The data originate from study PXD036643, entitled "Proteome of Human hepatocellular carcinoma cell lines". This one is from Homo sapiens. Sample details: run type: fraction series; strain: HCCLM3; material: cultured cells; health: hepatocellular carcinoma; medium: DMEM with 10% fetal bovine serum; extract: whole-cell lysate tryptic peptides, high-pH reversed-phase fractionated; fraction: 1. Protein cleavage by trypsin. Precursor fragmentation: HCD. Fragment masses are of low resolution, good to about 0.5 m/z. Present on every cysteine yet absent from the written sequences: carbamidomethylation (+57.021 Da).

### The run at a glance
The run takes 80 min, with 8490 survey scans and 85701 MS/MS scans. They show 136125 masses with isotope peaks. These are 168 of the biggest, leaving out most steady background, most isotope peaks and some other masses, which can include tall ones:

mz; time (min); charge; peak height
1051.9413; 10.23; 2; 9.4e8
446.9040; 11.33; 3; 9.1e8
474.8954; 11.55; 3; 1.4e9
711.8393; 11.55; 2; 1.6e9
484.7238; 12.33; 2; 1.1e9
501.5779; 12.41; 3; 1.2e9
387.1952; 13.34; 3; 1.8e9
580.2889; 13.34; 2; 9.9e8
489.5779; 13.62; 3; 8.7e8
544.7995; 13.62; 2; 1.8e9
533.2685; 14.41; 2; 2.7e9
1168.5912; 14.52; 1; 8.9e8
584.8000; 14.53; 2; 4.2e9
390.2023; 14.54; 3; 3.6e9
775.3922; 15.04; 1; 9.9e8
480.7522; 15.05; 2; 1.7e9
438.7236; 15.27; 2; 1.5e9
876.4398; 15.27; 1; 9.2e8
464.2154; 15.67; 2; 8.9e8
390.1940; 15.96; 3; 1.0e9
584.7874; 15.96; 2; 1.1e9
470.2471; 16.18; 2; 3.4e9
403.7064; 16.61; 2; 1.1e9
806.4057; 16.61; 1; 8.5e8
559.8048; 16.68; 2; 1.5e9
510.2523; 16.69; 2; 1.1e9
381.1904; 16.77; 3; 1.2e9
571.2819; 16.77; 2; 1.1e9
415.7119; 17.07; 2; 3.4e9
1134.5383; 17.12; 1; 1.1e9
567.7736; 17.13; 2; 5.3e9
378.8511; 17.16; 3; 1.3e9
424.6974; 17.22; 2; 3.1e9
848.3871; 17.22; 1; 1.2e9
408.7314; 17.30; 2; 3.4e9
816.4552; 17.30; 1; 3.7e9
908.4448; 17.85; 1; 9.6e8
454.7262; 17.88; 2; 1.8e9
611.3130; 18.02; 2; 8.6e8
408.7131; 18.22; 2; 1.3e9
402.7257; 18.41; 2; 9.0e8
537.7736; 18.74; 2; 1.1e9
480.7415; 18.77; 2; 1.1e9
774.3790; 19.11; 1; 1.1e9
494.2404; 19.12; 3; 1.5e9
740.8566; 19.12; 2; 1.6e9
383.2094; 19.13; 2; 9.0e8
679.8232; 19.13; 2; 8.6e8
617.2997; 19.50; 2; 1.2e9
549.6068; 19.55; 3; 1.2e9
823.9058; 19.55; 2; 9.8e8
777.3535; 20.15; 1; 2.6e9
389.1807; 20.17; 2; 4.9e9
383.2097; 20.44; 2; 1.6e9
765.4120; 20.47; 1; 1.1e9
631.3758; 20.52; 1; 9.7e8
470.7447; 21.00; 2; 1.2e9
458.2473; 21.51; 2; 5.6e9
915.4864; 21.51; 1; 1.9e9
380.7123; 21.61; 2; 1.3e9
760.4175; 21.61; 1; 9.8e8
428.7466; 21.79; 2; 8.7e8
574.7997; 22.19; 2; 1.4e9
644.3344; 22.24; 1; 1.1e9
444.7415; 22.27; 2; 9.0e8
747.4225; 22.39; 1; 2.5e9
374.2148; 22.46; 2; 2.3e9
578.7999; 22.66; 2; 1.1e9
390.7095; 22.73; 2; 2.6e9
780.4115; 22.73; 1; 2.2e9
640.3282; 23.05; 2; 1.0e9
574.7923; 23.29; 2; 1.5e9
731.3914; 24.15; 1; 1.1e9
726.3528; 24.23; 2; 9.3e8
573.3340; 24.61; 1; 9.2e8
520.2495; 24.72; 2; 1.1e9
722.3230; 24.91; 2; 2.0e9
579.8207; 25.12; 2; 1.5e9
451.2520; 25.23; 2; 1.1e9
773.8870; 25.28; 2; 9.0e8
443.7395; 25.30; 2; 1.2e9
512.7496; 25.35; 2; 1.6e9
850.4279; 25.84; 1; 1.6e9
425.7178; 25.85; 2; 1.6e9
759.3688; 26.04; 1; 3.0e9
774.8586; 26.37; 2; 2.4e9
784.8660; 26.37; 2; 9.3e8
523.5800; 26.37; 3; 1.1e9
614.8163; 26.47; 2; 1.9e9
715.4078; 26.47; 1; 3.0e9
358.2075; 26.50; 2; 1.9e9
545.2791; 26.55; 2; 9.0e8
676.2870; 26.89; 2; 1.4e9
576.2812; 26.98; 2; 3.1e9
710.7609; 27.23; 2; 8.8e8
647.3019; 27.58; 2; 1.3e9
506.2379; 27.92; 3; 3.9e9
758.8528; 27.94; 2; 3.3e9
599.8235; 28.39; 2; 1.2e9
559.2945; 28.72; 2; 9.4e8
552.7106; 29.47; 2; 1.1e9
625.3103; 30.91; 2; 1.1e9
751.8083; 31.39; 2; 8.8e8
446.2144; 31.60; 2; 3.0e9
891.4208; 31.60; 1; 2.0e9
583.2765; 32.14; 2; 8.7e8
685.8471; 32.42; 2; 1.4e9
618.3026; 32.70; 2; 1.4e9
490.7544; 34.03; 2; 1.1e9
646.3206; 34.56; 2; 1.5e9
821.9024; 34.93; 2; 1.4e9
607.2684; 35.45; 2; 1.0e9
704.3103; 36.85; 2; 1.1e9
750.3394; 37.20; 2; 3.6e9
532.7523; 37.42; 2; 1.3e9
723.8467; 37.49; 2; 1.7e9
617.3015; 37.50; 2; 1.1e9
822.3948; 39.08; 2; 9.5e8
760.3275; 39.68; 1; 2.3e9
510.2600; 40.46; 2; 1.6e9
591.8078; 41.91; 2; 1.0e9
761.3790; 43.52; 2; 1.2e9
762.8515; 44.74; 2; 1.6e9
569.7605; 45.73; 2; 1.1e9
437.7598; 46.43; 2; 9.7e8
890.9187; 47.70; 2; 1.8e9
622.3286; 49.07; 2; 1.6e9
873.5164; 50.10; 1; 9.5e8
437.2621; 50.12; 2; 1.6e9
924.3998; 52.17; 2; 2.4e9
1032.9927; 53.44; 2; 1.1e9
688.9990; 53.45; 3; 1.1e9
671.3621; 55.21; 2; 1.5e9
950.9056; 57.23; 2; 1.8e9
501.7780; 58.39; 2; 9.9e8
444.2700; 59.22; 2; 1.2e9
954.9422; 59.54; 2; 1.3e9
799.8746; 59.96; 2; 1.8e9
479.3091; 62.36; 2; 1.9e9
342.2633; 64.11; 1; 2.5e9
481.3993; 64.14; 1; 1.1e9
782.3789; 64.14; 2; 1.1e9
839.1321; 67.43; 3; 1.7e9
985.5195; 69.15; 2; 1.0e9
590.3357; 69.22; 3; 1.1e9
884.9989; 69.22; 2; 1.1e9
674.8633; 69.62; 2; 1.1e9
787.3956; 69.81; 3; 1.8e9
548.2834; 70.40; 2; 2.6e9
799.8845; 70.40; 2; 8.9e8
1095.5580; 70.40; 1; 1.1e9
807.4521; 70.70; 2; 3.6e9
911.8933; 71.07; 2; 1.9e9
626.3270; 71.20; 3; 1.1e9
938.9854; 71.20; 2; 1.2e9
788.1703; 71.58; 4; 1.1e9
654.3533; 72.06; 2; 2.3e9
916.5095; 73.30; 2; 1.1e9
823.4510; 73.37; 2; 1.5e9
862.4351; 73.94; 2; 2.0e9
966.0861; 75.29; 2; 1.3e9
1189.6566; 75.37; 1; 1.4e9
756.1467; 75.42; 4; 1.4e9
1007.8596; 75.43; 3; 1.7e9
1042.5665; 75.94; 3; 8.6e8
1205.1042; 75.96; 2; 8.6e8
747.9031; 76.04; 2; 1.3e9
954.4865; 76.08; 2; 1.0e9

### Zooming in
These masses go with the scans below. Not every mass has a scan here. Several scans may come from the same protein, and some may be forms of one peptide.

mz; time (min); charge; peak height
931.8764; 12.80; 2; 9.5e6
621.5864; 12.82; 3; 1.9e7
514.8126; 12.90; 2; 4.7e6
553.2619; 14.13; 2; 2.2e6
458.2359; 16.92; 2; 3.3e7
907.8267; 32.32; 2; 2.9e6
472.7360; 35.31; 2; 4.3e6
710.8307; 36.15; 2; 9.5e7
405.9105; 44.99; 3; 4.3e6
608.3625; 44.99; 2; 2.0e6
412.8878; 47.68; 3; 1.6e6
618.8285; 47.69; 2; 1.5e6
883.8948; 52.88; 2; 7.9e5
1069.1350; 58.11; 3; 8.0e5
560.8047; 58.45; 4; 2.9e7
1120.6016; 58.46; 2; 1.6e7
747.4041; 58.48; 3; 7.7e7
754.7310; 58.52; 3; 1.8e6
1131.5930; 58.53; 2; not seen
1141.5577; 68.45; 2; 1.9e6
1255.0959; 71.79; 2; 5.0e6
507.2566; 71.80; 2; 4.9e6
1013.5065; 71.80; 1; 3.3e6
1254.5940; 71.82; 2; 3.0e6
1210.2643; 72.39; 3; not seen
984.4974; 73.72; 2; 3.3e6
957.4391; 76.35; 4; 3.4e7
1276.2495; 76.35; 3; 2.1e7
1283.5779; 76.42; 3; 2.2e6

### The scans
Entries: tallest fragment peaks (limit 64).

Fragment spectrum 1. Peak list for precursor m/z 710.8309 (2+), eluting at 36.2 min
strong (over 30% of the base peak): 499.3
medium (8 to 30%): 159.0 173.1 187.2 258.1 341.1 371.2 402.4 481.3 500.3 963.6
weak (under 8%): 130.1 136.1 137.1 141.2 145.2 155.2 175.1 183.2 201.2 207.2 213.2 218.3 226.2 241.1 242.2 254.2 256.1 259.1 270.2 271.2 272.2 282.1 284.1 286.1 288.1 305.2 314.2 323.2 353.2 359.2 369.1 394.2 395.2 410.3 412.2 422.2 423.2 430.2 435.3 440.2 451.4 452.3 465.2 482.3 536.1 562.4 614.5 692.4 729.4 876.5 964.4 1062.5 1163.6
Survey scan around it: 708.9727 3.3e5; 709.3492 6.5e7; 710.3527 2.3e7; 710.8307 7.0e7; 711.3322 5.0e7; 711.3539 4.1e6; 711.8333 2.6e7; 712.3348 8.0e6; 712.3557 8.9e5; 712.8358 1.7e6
Matched peaks: 499.3 y5+, 187.2 b2+, 341.1 b4-H2O+, 963.6 y9+, 402.4 y4+, 258.1 b3+, 481.3 y5-H2O+, 159.0 a2+, 500.3 y5+ 13C, 359.2 b4+, 1062.5 y10+, 440.2 b5-H2O+, 876.5 y8+, 692.4 b7+, 201.2 y2-NH3+, 729.4 y7+, 305.2 y3+, 964.4 y9+ 13C, 288.1 y3-NH3+, 130.1 y1-NH3+, 614.5 y6+, 218.3 y2+, 1163.6 y11+
Top hit: GEATVSFDDPPSAK (99%)

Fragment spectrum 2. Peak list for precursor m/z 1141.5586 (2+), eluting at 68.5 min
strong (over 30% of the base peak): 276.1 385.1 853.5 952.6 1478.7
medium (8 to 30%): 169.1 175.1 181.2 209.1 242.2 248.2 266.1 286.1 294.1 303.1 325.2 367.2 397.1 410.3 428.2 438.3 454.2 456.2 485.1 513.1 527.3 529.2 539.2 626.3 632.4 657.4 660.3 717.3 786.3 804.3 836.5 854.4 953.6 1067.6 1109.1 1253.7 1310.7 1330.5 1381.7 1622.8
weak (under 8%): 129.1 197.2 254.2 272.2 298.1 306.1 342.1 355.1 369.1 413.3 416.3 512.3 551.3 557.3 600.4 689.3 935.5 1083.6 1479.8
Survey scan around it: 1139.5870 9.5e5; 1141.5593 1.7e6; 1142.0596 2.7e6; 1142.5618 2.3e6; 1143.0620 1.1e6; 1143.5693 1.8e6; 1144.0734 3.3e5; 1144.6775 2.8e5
Matched peaks: 952.6 y9+, 853.5 y8+, 385.1 b3+, 1478.7 y14+, 456.2 b4+, 1310.7 y12+, 513.1 b5+, 953.6 y9+ 13C, 367.2 b3-H2O+, 175.1 y1+, 1067.6 y10+, 657.4 y6+, 660.3 b6+, 836.5 y8-NH3+, 786.3 b8-H2O+, 804.3 b8+, 717.3 b7+, 428.2 a4+, 529.2 y4+, 303.1 y2+, 1622.8 y16+, 1330.5 b13+, 286.1 y2-NH3+, 485.1 a5+, 248.2 b2+, 854.4 y8+ 13C, 1253.7 y11+, 1381.7 y13+, 416.3 y3+, 1479.8 y14+ 13C, 512.3 y4-NH3+, 935.5 y9-NH3+, 600.4 y5+, 689.3 a7+
Top hit: SCHAGFGSPAGWDVPVGALIQR (99%)

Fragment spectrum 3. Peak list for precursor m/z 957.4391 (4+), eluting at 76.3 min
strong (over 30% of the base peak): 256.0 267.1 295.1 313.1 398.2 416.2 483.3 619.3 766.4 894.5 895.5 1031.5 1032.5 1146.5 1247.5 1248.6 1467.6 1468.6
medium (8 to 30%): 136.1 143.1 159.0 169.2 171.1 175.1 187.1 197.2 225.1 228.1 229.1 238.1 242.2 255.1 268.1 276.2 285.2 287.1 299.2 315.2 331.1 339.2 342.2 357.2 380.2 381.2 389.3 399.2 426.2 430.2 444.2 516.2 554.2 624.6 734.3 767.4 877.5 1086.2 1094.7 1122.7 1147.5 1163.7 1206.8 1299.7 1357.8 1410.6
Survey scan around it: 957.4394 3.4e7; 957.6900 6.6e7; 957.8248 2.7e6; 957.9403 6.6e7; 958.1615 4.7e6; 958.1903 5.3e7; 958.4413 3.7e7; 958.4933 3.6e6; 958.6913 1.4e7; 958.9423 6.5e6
Matched peaks: 1031.5 y8+, 766.4 y6+, 894.5 y7+, 313.1 b4-H2O+, 1032.5 y8+ 13C, 1467.6 y12+, 1247.5 y10+, 1468.6 y12+ 13C, 416.2 a5+, 483.3 b6-H2O+, 1146.5 y9+, 619.3 y5+, 1248.6 y10+ 13C, 256.0 b3-H2O+, 895.5 y7+ 13C, 175.1 y1+, 389.3 y3+, 331.1 b4+, 516.2 y8++, 426.2 b5-H2O+, 767.4 y6+ 13C, 1094.7 y18++, 734.3 y12++, 1147.5 y9+ 13C, 159.0 imm W, 1206.8 y20++, 554.2 b7-H2O+, 1410.6 y11+, 1086.2 y27+++ or y18-NH3++, 1299.7 y21++, 136.1 imm Y, 444.2 b5+, 276.2 y2+, 624.6 y10++, 187.1 b2+, 877.5 b17++
Top hit: EGSGIGAIDSNLDWSHNFTNMLGYTDHQFTELTR (99%)

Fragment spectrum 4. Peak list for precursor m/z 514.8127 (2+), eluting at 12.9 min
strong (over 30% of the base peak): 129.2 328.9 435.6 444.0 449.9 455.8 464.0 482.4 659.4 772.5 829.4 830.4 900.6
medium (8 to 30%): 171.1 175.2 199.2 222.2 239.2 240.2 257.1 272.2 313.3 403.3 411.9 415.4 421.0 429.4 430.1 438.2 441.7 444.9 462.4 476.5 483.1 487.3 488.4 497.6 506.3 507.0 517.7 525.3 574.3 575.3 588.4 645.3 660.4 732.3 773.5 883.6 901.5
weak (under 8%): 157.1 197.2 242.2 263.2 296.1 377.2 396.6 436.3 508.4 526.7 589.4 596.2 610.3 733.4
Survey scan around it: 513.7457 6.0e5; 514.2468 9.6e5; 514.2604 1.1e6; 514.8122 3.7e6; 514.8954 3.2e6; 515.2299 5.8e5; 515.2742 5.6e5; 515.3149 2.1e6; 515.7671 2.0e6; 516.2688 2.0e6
Matched peaks: 900.6 y8+, 129.2 y1-H2O+, 588.4 y5+, 901.5 y8+ 13C, 883.6 y8-NH3+, 313.3 b3+, 242.2 b2+, 589.4 y5+ 13C, 296.1 b3-NH3+
Top hit: KLAQDVRAK (25%); or KLDEVRLR (10%); or another sequence or form (65%)
More than one peptide fits the precursor and some of the fragments.

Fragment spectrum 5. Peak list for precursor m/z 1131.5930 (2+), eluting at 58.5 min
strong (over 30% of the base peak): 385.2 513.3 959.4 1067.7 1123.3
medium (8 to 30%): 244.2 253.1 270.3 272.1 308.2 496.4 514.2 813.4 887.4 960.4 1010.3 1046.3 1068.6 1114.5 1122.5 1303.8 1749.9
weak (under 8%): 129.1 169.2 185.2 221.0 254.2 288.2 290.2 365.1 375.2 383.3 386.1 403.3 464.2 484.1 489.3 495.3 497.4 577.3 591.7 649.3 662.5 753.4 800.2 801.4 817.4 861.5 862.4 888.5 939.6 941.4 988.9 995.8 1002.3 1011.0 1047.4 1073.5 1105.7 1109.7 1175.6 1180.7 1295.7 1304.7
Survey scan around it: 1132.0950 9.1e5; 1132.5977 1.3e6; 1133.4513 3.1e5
Matched peaks: 513.3 y4+, 959.4 b10+, 514.2 y4+ 13C, 244.2 y2+, 960.4 b10+ 13C, 1010.3 b19++, 1303.8 y11+, 496.4 y4-NH3+, 1122.5 precursor-H2O++, 308.2 b3+, 1749.9 b17+, 1304.7 y11+ 13C, 221.0 b2+, 941.4 b10-H2O+, 129.1 y1-H2O+, 1295.7 a13+, 939.6 y8+, 1073.5 b11+, 495.3 y4-H2O+, 497.4 y4-NH3+ 13C, 290.2 b3-H2O+, 383.3 y3-NH3+, 403.3 b4-H2O+
Top hit: GYSLVSGGTDNHLVLVDLRPK + a sodium ion in place of a proton (+21.982 Da) (site open) (40%); or another sequence or form (60%)

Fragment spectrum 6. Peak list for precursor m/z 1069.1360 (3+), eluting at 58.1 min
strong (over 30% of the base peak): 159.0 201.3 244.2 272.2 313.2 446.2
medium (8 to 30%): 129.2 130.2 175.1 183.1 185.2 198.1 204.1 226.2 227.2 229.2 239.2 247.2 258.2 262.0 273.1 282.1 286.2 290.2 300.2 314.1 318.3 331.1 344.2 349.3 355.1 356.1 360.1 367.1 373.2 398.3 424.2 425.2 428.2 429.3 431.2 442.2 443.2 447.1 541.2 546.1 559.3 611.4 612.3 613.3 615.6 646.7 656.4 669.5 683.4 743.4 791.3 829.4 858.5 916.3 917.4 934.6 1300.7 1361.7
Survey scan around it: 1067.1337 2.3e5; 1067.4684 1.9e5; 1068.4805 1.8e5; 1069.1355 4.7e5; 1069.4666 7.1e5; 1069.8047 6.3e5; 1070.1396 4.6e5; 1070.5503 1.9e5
Matched peaks: 446.2 y4+, 159.0 imm W, 201.3 a2+, 244.2 y2-H2O+, 229.2 b2+, 541.2 b5-H2O+, 743.4 y7+, 559.3 y5+ or b5+, 858.5 y8+ or b7+, 262.0 y2+, 656.4 y6+, 344.2 b3+, 349.3 y3+, 447.1 y4+ 13C, 175.1 y3++, 1300.7 y13+, 428.2 y4-H2O+
Top hit: VEDQSIWPSMDDDEEESGAKVDSPLPSDK (90%)

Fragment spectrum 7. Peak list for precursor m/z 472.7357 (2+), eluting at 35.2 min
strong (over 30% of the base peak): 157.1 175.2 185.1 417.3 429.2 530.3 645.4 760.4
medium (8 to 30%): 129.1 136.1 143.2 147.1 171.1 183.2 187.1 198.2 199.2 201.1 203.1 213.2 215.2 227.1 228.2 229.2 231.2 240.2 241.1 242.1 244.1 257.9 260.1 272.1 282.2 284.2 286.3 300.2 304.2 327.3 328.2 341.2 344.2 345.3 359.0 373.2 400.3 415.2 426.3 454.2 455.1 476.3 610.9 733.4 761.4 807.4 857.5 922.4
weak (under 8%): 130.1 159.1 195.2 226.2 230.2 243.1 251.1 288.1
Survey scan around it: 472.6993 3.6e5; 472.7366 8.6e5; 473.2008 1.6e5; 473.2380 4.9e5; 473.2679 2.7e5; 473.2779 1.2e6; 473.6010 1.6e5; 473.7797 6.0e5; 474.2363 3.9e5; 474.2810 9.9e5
Matched peaks: 760.4 y6+, 175.2 y1+, 645.4 y5+, 530.3 y4+, 157.1 a2+, 185.1 b2+, 417.3 y3+, 429.2 y7++, 415.2 b4+, 282.2 b3-H2O+, 400.3 y3-NH3+, 857.5 y7+, 761.4 y6+ 13C, 272.1 a3+, 300.2 b3+, 304.2 y2+
Top hit: SPDDILER (99%)

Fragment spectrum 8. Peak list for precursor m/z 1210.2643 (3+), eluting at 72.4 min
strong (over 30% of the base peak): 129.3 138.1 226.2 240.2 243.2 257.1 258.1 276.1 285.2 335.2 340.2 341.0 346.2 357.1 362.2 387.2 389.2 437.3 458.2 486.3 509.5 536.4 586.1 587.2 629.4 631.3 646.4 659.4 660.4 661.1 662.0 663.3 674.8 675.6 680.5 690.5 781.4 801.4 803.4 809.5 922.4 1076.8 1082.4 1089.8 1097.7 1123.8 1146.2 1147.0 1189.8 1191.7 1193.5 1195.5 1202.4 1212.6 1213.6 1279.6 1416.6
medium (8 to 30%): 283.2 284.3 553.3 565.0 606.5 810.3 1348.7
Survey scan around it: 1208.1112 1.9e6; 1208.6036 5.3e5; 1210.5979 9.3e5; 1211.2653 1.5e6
Matched peaks: 680.5 y6+, 1082.4 y9+, 257.1 y2-H2O+, 1195.5 y10+, 659.4 b6+, 276.1 b3+, 362.2 y3+, 809.5 y7+, 509.5 y4+, 922.4 y8+, 606.5 b11++, 1348.7 b12+
Top hit: STSVFHPELVNHIVFENNQQLLCLEGNFSQK (90%)

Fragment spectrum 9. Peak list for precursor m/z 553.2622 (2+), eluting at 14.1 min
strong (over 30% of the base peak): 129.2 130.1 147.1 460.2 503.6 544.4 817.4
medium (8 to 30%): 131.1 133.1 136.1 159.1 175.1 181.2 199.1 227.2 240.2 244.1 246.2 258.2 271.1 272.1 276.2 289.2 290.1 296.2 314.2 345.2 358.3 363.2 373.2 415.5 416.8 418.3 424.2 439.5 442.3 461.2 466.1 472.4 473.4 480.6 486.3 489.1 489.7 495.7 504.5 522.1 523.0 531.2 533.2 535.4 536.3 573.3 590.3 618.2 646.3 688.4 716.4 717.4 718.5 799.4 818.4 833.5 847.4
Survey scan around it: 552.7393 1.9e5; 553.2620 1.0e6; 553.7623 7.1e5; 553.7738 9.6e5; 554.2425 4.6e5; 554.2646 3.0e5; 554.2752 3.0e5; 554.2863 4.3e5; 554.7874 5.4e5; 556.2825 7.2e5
Matched peaks: 129.2 y1-H2O+, 460.2 y4+, 544.4 precursor-H2O++, 817.4 y7+, 147.1 y1+, 272.1 b2-NH3+, 573.3 y5+, 363.2 y3+, 271.1 b2-H2O+, 276.2 y2+, 533.2 b4+, 646.3 b5+, 289.2 b2+, 688.4 y6+, 418.3 b3+, 473.4 y8++, 133.1 a1+, 799.4 y7-H2O+, 461.2 y4+ 13C, 818.4 y7+ 13C
Top hit: CKEDIPSEK (99%)

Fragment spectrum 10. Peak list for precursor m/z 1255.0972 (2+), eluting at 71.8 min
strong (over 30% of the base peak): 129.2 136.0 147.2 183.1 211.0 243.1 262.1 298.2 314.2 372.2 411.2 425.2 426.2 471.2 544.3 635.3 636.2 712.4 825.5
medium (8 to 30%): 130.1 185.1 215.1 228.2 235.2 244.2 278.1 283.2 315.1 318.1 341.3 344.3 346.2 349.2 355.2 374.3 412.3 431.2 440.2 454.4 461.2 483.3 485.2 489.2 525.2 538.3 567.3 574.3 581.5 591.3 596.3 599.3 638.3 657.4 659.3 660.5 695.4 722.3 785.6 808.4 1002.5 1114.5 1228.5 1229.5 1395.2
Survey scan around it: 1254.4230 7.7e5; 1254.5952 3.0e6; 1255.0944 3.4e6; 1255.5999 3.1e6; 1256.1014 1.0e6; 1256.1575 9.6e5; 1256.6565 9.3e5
Matched peaks: 425.2 y3+, 635.3 y5+, 243.1 b2+, 136.0 imm Y, 314.2 b3+, 262.1 y2+, 129.2 y1-H2O+, 426.2 y3+ 13C, 147.2 y1+, 722.3 y6+, 215.1 a2+, 1228.5 b10+, 574.3 b5-NH3+, 1114.5 b9+, 591.3 b5+, 538.3 y4+, 1229.5 b10+ 13C
Top hit: IEAYNICHLNYFTFSPIYDK as its M+1 isotope (98%)

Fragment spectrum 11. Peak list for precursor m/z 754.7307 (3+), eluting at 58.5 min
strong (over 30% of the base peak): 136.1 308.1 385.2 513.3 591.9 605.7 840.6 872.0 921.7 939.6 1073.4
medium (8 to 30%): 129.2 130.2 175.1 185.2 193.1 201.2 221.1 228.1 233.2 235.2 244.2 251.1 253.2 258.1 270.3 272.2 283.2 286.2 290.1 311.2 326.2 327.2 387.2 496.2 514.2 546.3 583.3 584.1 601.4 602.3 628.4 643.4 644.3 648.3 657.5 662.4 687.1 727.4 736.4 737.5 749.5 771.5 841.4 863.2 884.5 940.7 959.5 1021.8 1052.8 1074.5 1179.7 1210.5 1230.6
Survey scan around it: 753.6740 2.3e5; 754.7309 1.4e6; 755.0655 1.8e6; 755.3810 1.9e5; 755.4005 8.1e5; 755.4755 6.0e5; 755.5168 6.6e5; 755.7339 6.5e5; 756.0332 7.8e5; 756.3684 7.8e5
Matched peaks: 513.3 y4+, 1073.4 b11+, 939.6 y8+, 136.1 imm Y, 840.6 y7+, 872.0 y16++, 921.7 y17++, 605.7 b12++, 308.1 b3+, 290.1 b3-H2O+, 1021.8 y19++, 193.1 a2+, 959.5 b10+, 1052.8 y9+, 514.2 y4+ 13C, 221.1 b2+, 662.4 b13++, 727.4 y6+, 771.5 y13++, 244.2 y2+, 1210.5 b12+, 940.7 y8+ 13C, 841.4 y7+ 13C, 1074.5 b11+ 13C, 628.4 y5+
Top hit: GYSLVSGGTDNHLVLVDLRPK, carrying a sodium ion in place of a proton (+21.982 Da) at an undetermined site (90%)

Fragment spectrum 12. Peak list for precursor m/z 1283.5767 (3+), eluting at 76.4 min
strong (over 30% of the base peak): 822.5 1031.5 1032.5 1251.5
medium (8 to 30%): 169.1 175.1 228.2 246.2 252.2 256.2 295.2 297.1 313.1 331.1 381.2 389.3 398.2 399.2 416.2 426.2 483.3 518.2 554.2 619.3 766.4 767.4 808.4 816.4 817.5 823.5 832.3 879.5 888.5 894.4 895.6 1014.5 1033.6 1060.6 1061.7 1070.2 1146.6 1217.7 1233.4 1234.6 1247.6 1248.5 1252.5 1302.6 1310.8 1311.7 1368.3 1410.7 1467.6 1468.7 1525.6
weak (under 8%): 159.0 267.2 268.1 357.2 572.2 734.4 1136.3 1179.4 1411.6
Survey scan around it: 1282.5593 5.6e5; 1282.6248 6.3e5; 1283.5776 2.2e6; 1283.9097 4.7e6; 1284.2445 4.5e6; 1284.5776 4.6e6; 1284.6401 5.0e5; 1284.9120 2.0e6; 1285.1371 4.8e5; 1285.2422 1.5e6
Matched peaks: nothing assigned
Top hit: none found

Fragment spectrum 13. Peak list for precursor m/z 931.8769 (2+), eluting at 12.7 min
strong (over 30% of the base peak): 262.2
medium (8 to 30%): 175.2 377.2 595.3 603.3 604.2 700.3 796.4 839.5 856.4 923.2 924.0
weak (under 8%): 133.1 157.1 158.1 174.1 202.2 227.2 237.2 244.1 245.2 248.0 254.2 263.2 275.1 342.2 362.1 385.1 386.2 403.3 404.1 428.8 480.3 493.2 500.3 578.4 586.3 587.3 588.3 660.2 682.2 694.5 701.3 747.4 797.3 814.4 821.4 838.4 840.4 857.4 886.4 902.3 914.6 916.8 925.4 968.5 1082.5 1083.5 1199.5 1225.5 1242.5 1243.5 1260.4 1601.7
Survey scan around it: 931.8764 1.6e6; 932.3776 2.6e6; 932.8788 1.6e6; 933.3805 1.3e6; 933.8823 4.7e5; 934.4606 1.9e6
Matched peaks: 262.2 y2+, 603.3 y5+, 839.5 y7-NH3+, 923.2 precursor-H2O++, 856.4 y7+, 175.2 y1+, 377.2 y3+, 428.8 y7++, 362.1 b3+, 587.3 b5-NH3+, 838.4 y7-H2O+, 1260.4 b10+, 1601.7 b13+, 840.4 y7-NH3+ 13C, 857.4 y7+ 13C, 245.2 y2-NH3+, 1082.5 y9-NH3+, 157.1 y1-H2O+, 244.1 y2-H2O+, 747.4 b6-NH3+, 202.2 b2+, 694.5 y11++, 1083.5 y9-NH3+ 13C, 174.1 a2+, 968.5 y8-NH3+, 588.3 b5-NH3+ 13C
Top hit: NSCNQCNEPRPEDSR (99%)

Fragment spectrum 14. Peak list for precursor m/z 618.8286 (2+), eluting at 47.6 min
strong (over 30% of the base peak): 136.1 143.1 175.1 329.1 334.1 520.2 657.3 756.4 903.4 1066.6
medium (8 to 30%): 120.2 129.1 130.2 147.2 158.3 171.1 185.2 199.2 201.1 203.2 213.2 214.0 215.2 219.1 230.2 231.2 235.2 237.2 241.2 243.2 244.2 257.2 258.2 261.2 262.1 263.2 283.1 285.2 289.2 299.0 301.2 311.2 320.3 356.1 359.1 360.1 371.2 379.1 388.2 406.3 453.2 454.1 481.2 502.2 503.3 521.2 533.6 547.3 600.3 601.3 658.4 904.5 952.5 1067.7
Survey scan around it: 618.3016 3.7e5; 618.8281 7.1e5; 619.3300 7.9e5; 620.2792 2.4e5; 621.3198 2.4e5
Matched peaks: 520.2 y4+, 136.1 imm Y, 657.3 y5+, 1066.6 y8+, 756.4 y6+, 903.4 y7+, 329.1 y5++, 334.1 b3+, 143.1 a2+, 175.1 y1+, 171.1 b2+, 503.3 y4-NH3+, 521.2 y4+ 13C, 481.2 b4+, 453.2 a4+, 502.2 y4-H2O+, 904.5 y7+ 13C, 658.4 y5+ 13C, 1067.7 y8+ 13C
Top hit: AVYFVHPTFR (99%)

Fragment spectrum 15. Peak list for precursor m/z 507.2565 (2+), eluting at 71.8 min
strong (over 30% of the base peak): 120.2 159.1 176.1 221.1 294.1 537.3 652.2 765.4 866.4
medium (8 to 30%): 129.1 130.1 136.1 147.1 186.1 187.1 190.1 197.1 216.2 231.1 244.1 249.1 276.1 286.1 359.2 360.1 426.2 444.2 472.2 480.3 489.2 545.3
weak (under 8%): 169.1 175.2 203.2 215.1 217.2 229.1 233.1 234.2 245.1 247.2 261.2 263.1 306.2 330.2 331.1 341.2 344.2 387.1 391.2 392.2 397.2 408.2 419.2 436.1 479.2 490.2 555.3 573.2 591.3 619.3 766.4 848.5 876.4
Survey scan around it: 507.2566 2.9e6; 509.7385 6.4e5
Matched peaks: 221.1 a2+, 765.4 y6+, 294.1 y2+, 537.3 y4+, 652.2 y5+, 866.4 y7+, 159.1 imm W, 249.1 b2+, 231.1 b2-H2O+, 147.1 y1+, 129.1 y1-H2O+, 480.3 y3+, 276.1 y2-H2O+, 344.2 b3-H2O+, 766.4 y6+ 13C, 848.5 y7-H2O+
Top hit: FTLDGWFK (99%)

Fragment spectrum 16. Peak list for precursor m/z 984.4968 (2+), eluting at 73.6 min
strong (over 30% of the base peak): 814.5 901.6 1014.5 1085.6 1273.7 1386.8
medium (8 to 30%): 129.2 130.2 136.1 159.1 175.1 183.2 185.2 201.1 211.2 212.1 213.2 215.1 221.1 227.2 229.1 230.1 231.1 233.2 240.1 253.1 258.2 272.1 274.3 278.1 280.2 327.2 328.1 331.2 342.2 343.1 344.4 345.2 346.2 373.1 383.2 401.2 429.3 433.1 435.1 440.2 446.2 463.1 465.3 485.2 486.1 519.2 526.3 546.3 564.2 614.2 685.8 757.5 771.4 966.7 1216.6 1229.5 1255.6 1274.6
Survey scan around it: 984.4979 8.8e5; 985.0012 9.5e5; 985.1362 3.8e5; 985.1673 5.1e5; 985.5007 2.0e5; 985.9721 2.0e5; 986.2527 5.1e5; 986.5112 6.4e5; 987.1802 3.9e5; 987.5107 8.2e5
Matched peaks: 1273.7 y13+, 1085.6 y11+, 901.6 y9+, 1386.8 y14+, 1014.5 y10+, 814.5 y8+, 175.1 y1+, 1216.6 y12+, 757.5 y7+, 446.2 y4+, 1274.6 y13+ 13C, 564.2 b5-H2O+, 221.1 b2+, 1255.6 y13-H2O+, 429.3 y4-NH3+, 274.3 y2+, 327.2 y3-H2O+, 345.2 y3+, 435.1 b4-H2O+
Top hit: YGMTEIGMALSGPLTTAVR (99%)

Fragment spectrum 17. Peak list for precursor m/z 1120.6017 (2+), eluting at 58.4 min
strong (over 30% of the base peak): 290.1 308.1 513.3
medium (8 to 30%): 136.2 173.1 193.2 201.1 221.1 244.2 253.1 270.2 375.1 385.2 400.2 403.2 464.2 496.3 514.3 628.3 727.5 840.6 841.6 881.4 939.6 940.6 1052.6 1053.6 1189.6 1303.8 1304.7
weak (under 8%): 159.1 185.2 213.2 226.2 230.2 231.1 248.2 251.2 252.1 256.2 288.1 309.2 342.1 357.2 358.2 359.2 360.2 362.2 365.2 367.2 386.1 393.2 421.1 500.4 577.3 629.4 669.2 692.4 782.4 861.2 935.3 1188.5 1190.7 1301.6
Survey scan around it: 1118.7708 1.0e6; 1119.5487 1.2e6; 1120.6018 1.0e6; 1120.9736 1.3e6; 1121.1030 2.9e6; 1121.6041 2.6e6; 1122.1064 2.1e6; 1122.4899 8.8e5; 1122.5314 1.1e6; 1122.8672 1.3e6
Relative to scan 11, the neutral mass is about 21.98 Da lighter. Recurring here: scan 11's b3+, y2+, y4+, y5+, y6+, y7+, y8+ and y9+. Moved by the same mass, divided by the ion's charge: that scan's b12+ to 1188.5, y16++ to 861.2.
Matched peaks: 513.3 y4+, 308.1 b3+, 290.1 b3-H2O+, 514.3 y4+ 13C, 403.2 b4-H2O+, 840.6 y7+, 939.6 y8+, 221.1 b2+, 1303.8 y11+, 1052.6 y9+, 193.2 a2+, 628.3 y5+, 940.6 y8+ 13C, 1304.7 y11+ 13C, 244.2 y2+, 496.3 y4-NH3+, 1189.6 y10+, 1053.6 y9+ 13C, 841.6 y7+ 13C, 136.2 imm Y, 400.2 y3+, 727.5 y6+, 1190.7 y10+ 13C, 421.1 b4+, 1301.6 b13+, 629.4 y5+ 13C, 393.2 a4+, 1188.5 b12+, 861.2 y16++, 226.2 y2-H2O+
Top hit: GYSLVSGGTDNHLVLVDLRPK (99%)

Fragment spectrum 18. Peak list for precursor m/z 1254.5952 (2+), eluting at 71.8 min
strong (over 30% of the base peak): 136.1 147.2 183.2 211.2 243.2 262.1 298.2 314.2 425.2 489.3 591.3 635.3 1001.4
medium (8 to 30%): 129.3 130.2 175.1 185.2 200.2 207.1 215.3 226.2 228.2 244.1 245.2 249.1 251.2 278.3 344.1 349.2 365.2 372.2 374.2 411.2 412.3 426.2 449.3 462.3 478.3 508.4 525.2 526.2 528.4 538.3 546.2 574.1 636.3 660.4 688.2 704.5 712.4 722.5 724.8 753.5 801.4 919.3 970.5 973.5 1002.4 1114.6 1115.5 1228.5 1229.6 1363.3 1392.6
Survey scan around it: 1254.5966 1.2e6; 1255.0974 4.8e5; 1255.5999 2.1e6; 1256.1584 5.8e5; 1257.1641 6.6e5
Matched peaks: 425.2 y3+, 635.3 y5+, 243.2 b2+, 262.1 y2+, 314.2 b3+, 136.1 imm Y, 147.2 y1+, 1001.4 b8+, 591.3 b5+, 722.5 y6+, 538.3 y4+, 215.3 a2+, 704.5 b6+, 130.2 y1-NH3+, 970.5 y8+, 636.3 y5+ 13C, 449.3 a4+, 1114.6 b9+, 1228.5 b10+, 973.5 a8+, 426.2 y3+ 13C, 1002.4 b8+ 13C
Top hit: IEAYNICHLNYFTFSPIYDK (99%)

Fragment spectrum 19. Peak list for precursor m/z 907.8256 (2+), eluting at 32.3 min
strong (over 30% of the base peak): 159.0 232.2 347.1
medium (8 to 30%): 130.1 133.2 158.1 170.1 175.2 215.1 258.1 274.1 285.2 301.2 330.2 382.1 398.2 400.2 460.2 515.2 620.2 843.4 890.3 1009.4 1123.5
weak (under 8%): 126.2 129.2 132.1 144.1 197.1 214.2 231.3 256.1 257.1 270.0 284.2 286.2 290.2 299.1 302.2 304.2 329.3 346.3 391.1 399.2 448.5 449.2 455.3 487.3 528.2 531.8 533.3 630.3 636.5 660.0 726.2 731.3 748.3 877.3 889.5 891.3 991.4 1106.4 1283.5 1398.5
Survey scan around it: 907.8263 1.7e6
Matched peaks: 232.2 y2+, 347.1 y3+, 175.2 y1+, 1123.5 y9+, 460.2 y4+, 620.2 y5+, 515.2 b4-NH3+, 1009.4 y8+, 890.3 b7-NH3+ or y7-H2O+, 330.2 y3-NH3+, 215.1 y2-NH3+, 158.1 y1-NH3+, 274.1 a2+, 1106.4 y9-NH3+, 1283.5 y10+, 748.3 y6+, 1398.5 y11+, 284.2 b2-H2O+, 991.4 y8-H2O+, 731.3 y6-NH3+, 214.2 y2-H2O+
Top hit: WDDDCNTCQCLN(+0.98)GR (99%)

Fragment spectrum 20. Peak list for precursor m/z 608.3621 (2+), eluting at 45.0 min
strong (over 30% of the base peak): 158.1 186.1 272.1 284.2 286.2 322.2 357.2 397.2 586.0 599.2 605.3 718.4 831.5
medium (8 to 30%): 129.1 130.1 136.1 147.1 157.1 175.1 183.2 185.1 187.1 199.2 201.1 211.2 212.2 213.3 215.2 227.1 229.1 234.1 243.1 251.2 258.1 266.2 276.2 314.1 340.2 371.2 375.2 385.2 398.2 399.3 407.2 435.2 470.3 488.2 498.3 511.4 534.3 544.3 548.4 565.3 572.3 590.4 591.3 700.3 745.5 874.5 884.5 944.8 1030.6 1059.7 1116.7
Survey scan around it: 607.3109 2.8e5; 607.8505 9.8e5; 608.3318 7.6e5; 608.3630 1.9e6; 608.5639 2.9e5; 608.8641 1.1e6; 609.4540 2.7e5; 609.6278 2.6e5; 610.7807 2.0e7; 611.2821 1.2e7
Matched peaks: 272.1 b3+, 718.4 y6+, 831.5 y7+, 357.2 a4+, 284.2 y2+, 605.3 y5+, 599.2 precursor-H2O++, 397.2 y3+, 129.1 a2+ or y1-H2O+, 534.3 y4+, 385.2 b4+, 266.2 y2-H2O+, 147.1 y1+, 157.1 b2+, 470.3 a5+, 1116.7 y10+, 498.3 b5+, 1059.7 y9+
Top hit: VGDLILAHLHK (99%)

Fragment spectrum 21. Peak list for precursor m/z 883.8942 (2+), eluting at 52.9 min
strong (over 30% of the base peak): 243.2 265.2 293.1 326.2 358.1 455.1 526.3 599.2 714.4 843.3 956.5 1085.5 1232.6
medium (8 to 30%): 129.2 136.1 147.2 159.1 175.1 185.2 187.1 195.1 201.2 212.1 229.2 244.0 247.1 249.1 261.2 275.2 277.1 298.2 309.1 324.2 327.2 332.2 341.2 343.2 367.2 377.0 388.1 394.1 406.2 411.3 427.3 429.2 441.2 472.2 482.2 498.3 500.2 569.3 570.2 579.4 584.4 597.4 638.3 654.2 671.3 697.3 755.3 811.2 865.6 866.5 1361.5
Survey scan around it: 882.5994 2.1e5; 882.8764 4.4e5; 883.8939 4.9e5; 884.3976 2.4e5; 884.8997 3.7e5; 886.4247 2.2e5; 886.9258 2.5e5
Matched peaks: 599.2 y5+, 265.2 a2+, 714.4 y6+, 293.1 b2+, 843.3 y7+, 1232.6 y10+, 956.5 y8+, 1085.5 y9+, 136.1 imm Y, 175.1 y1+, 406.2 b3+, 1361.5 y11+, 697.3 y6-NH3+, 441.2 y3+, 275.2 b2-H2O+
Top hit: EYLEFEIEN(+0.98)GTHER (99%)

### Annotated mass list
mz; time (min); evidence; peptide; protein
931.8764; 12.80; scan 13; NSCNQCNEPRPEDSR; TAF15
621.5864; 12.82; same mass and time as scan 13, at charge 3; NSCNQCNEPRPEDSR; TAF15
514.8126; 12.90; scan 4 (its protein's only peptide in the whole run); KLAQDVRAK (only a guess); RHOH, if the peptide is right (rests on one peptide)
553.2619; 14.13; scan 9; CKEDIPSEK; PEA15
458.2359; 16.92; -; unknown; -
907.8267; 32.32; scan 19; WDDDCNTCQCLN(+0.98)GR; JAG1
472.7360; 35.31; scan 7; SPDDILER; PRP4K
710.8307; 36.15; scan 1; GEATVSFDDPPSAK; TAF15 (or a close relative)
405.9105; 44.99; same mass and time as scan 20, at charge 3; VGDLILAHLHK; GLE1
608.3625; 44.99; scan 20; VGDLILAHLHK; GLE1
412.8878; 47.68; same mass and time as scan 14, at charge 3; AVYFVHPTFR; GDAP2
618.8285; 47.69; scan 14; AVYFVHPTFR; GDAP2
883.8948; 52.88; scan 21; EYLEFEIEN(+0.98)GTHER; PRPF39
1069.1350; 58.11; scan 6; VEDQSIWPSMDDDEEESGAKVDSPLPSDK; TMEM115
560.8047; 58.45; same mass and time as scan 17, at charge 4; GYSLVSGGTDNHLVLVDLRPK; SHMT2
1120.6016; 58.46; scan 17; GYSLVSGGTDNHLVLVDLRPK; SHMT2
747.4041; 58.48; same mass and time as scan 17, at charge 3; GYSLVSGGTDNHLVLVDLRPK; SHMT2
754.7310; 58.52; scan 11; GYSLVSGGTDNHLVLVDLRPK plus a sodium ion in place of a proton (+21.982 Da), site not determined; SHMT2
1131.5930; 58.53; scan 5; GYSLVSGGTDNHLVLVDLRPK, carrying a sodium ion in place of a proton (+21.982 Da) at an undetermined site (only a guess); SHMT2, if the peptide is right
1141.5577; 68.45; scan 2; SCHAGFGSPAGWDVPVGALIQR; MELTF
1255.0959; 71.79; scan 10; IEAYNICHLNYFTFSPIYDK as its M+1 isotope; MANBA
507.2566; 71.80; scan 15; FTLDGWFK; ACSF3
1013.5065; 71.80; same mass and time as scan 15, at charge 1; FTLDGWFK; ACSF3
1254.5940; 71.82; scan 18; IEAYNICHLNYFTFSPIYDK; MANBA
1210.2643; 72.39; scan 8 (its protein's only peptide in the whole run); STSVFHPELVNHIVFENNQQLLCLEGNFSQK; GALNT5 (rests on one peptide)
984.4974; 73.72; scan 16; YGMTEIGMALSGPLTTAVR; ACSF3
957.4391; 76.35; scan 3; EGSGIGAIDSNLDWSHNFTNMLGYTDHQFTELTR; CS
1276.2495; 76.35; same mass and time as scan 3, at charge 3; EGSGIGAIDSNLDWSHNFTNMLGYTDHQFTELTR; CS
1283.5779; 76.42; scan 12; unknown; -

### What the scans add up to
- Scans 1 and 13: 2 peptides of TATA-binding protein-associated factor 2N (TAF15, Q92804). These scans cover residues 284-297 and 374-388 of its 592 residues. 1 of the peptides could also come from a close relative.
- Scans 15 and 16: 2 peptides of Malonate--CoA ligase ACSF3, mitochondrial (ACSF3, Q4G176). These scans cover residues 355-373 and 447-454 of its 576 residues.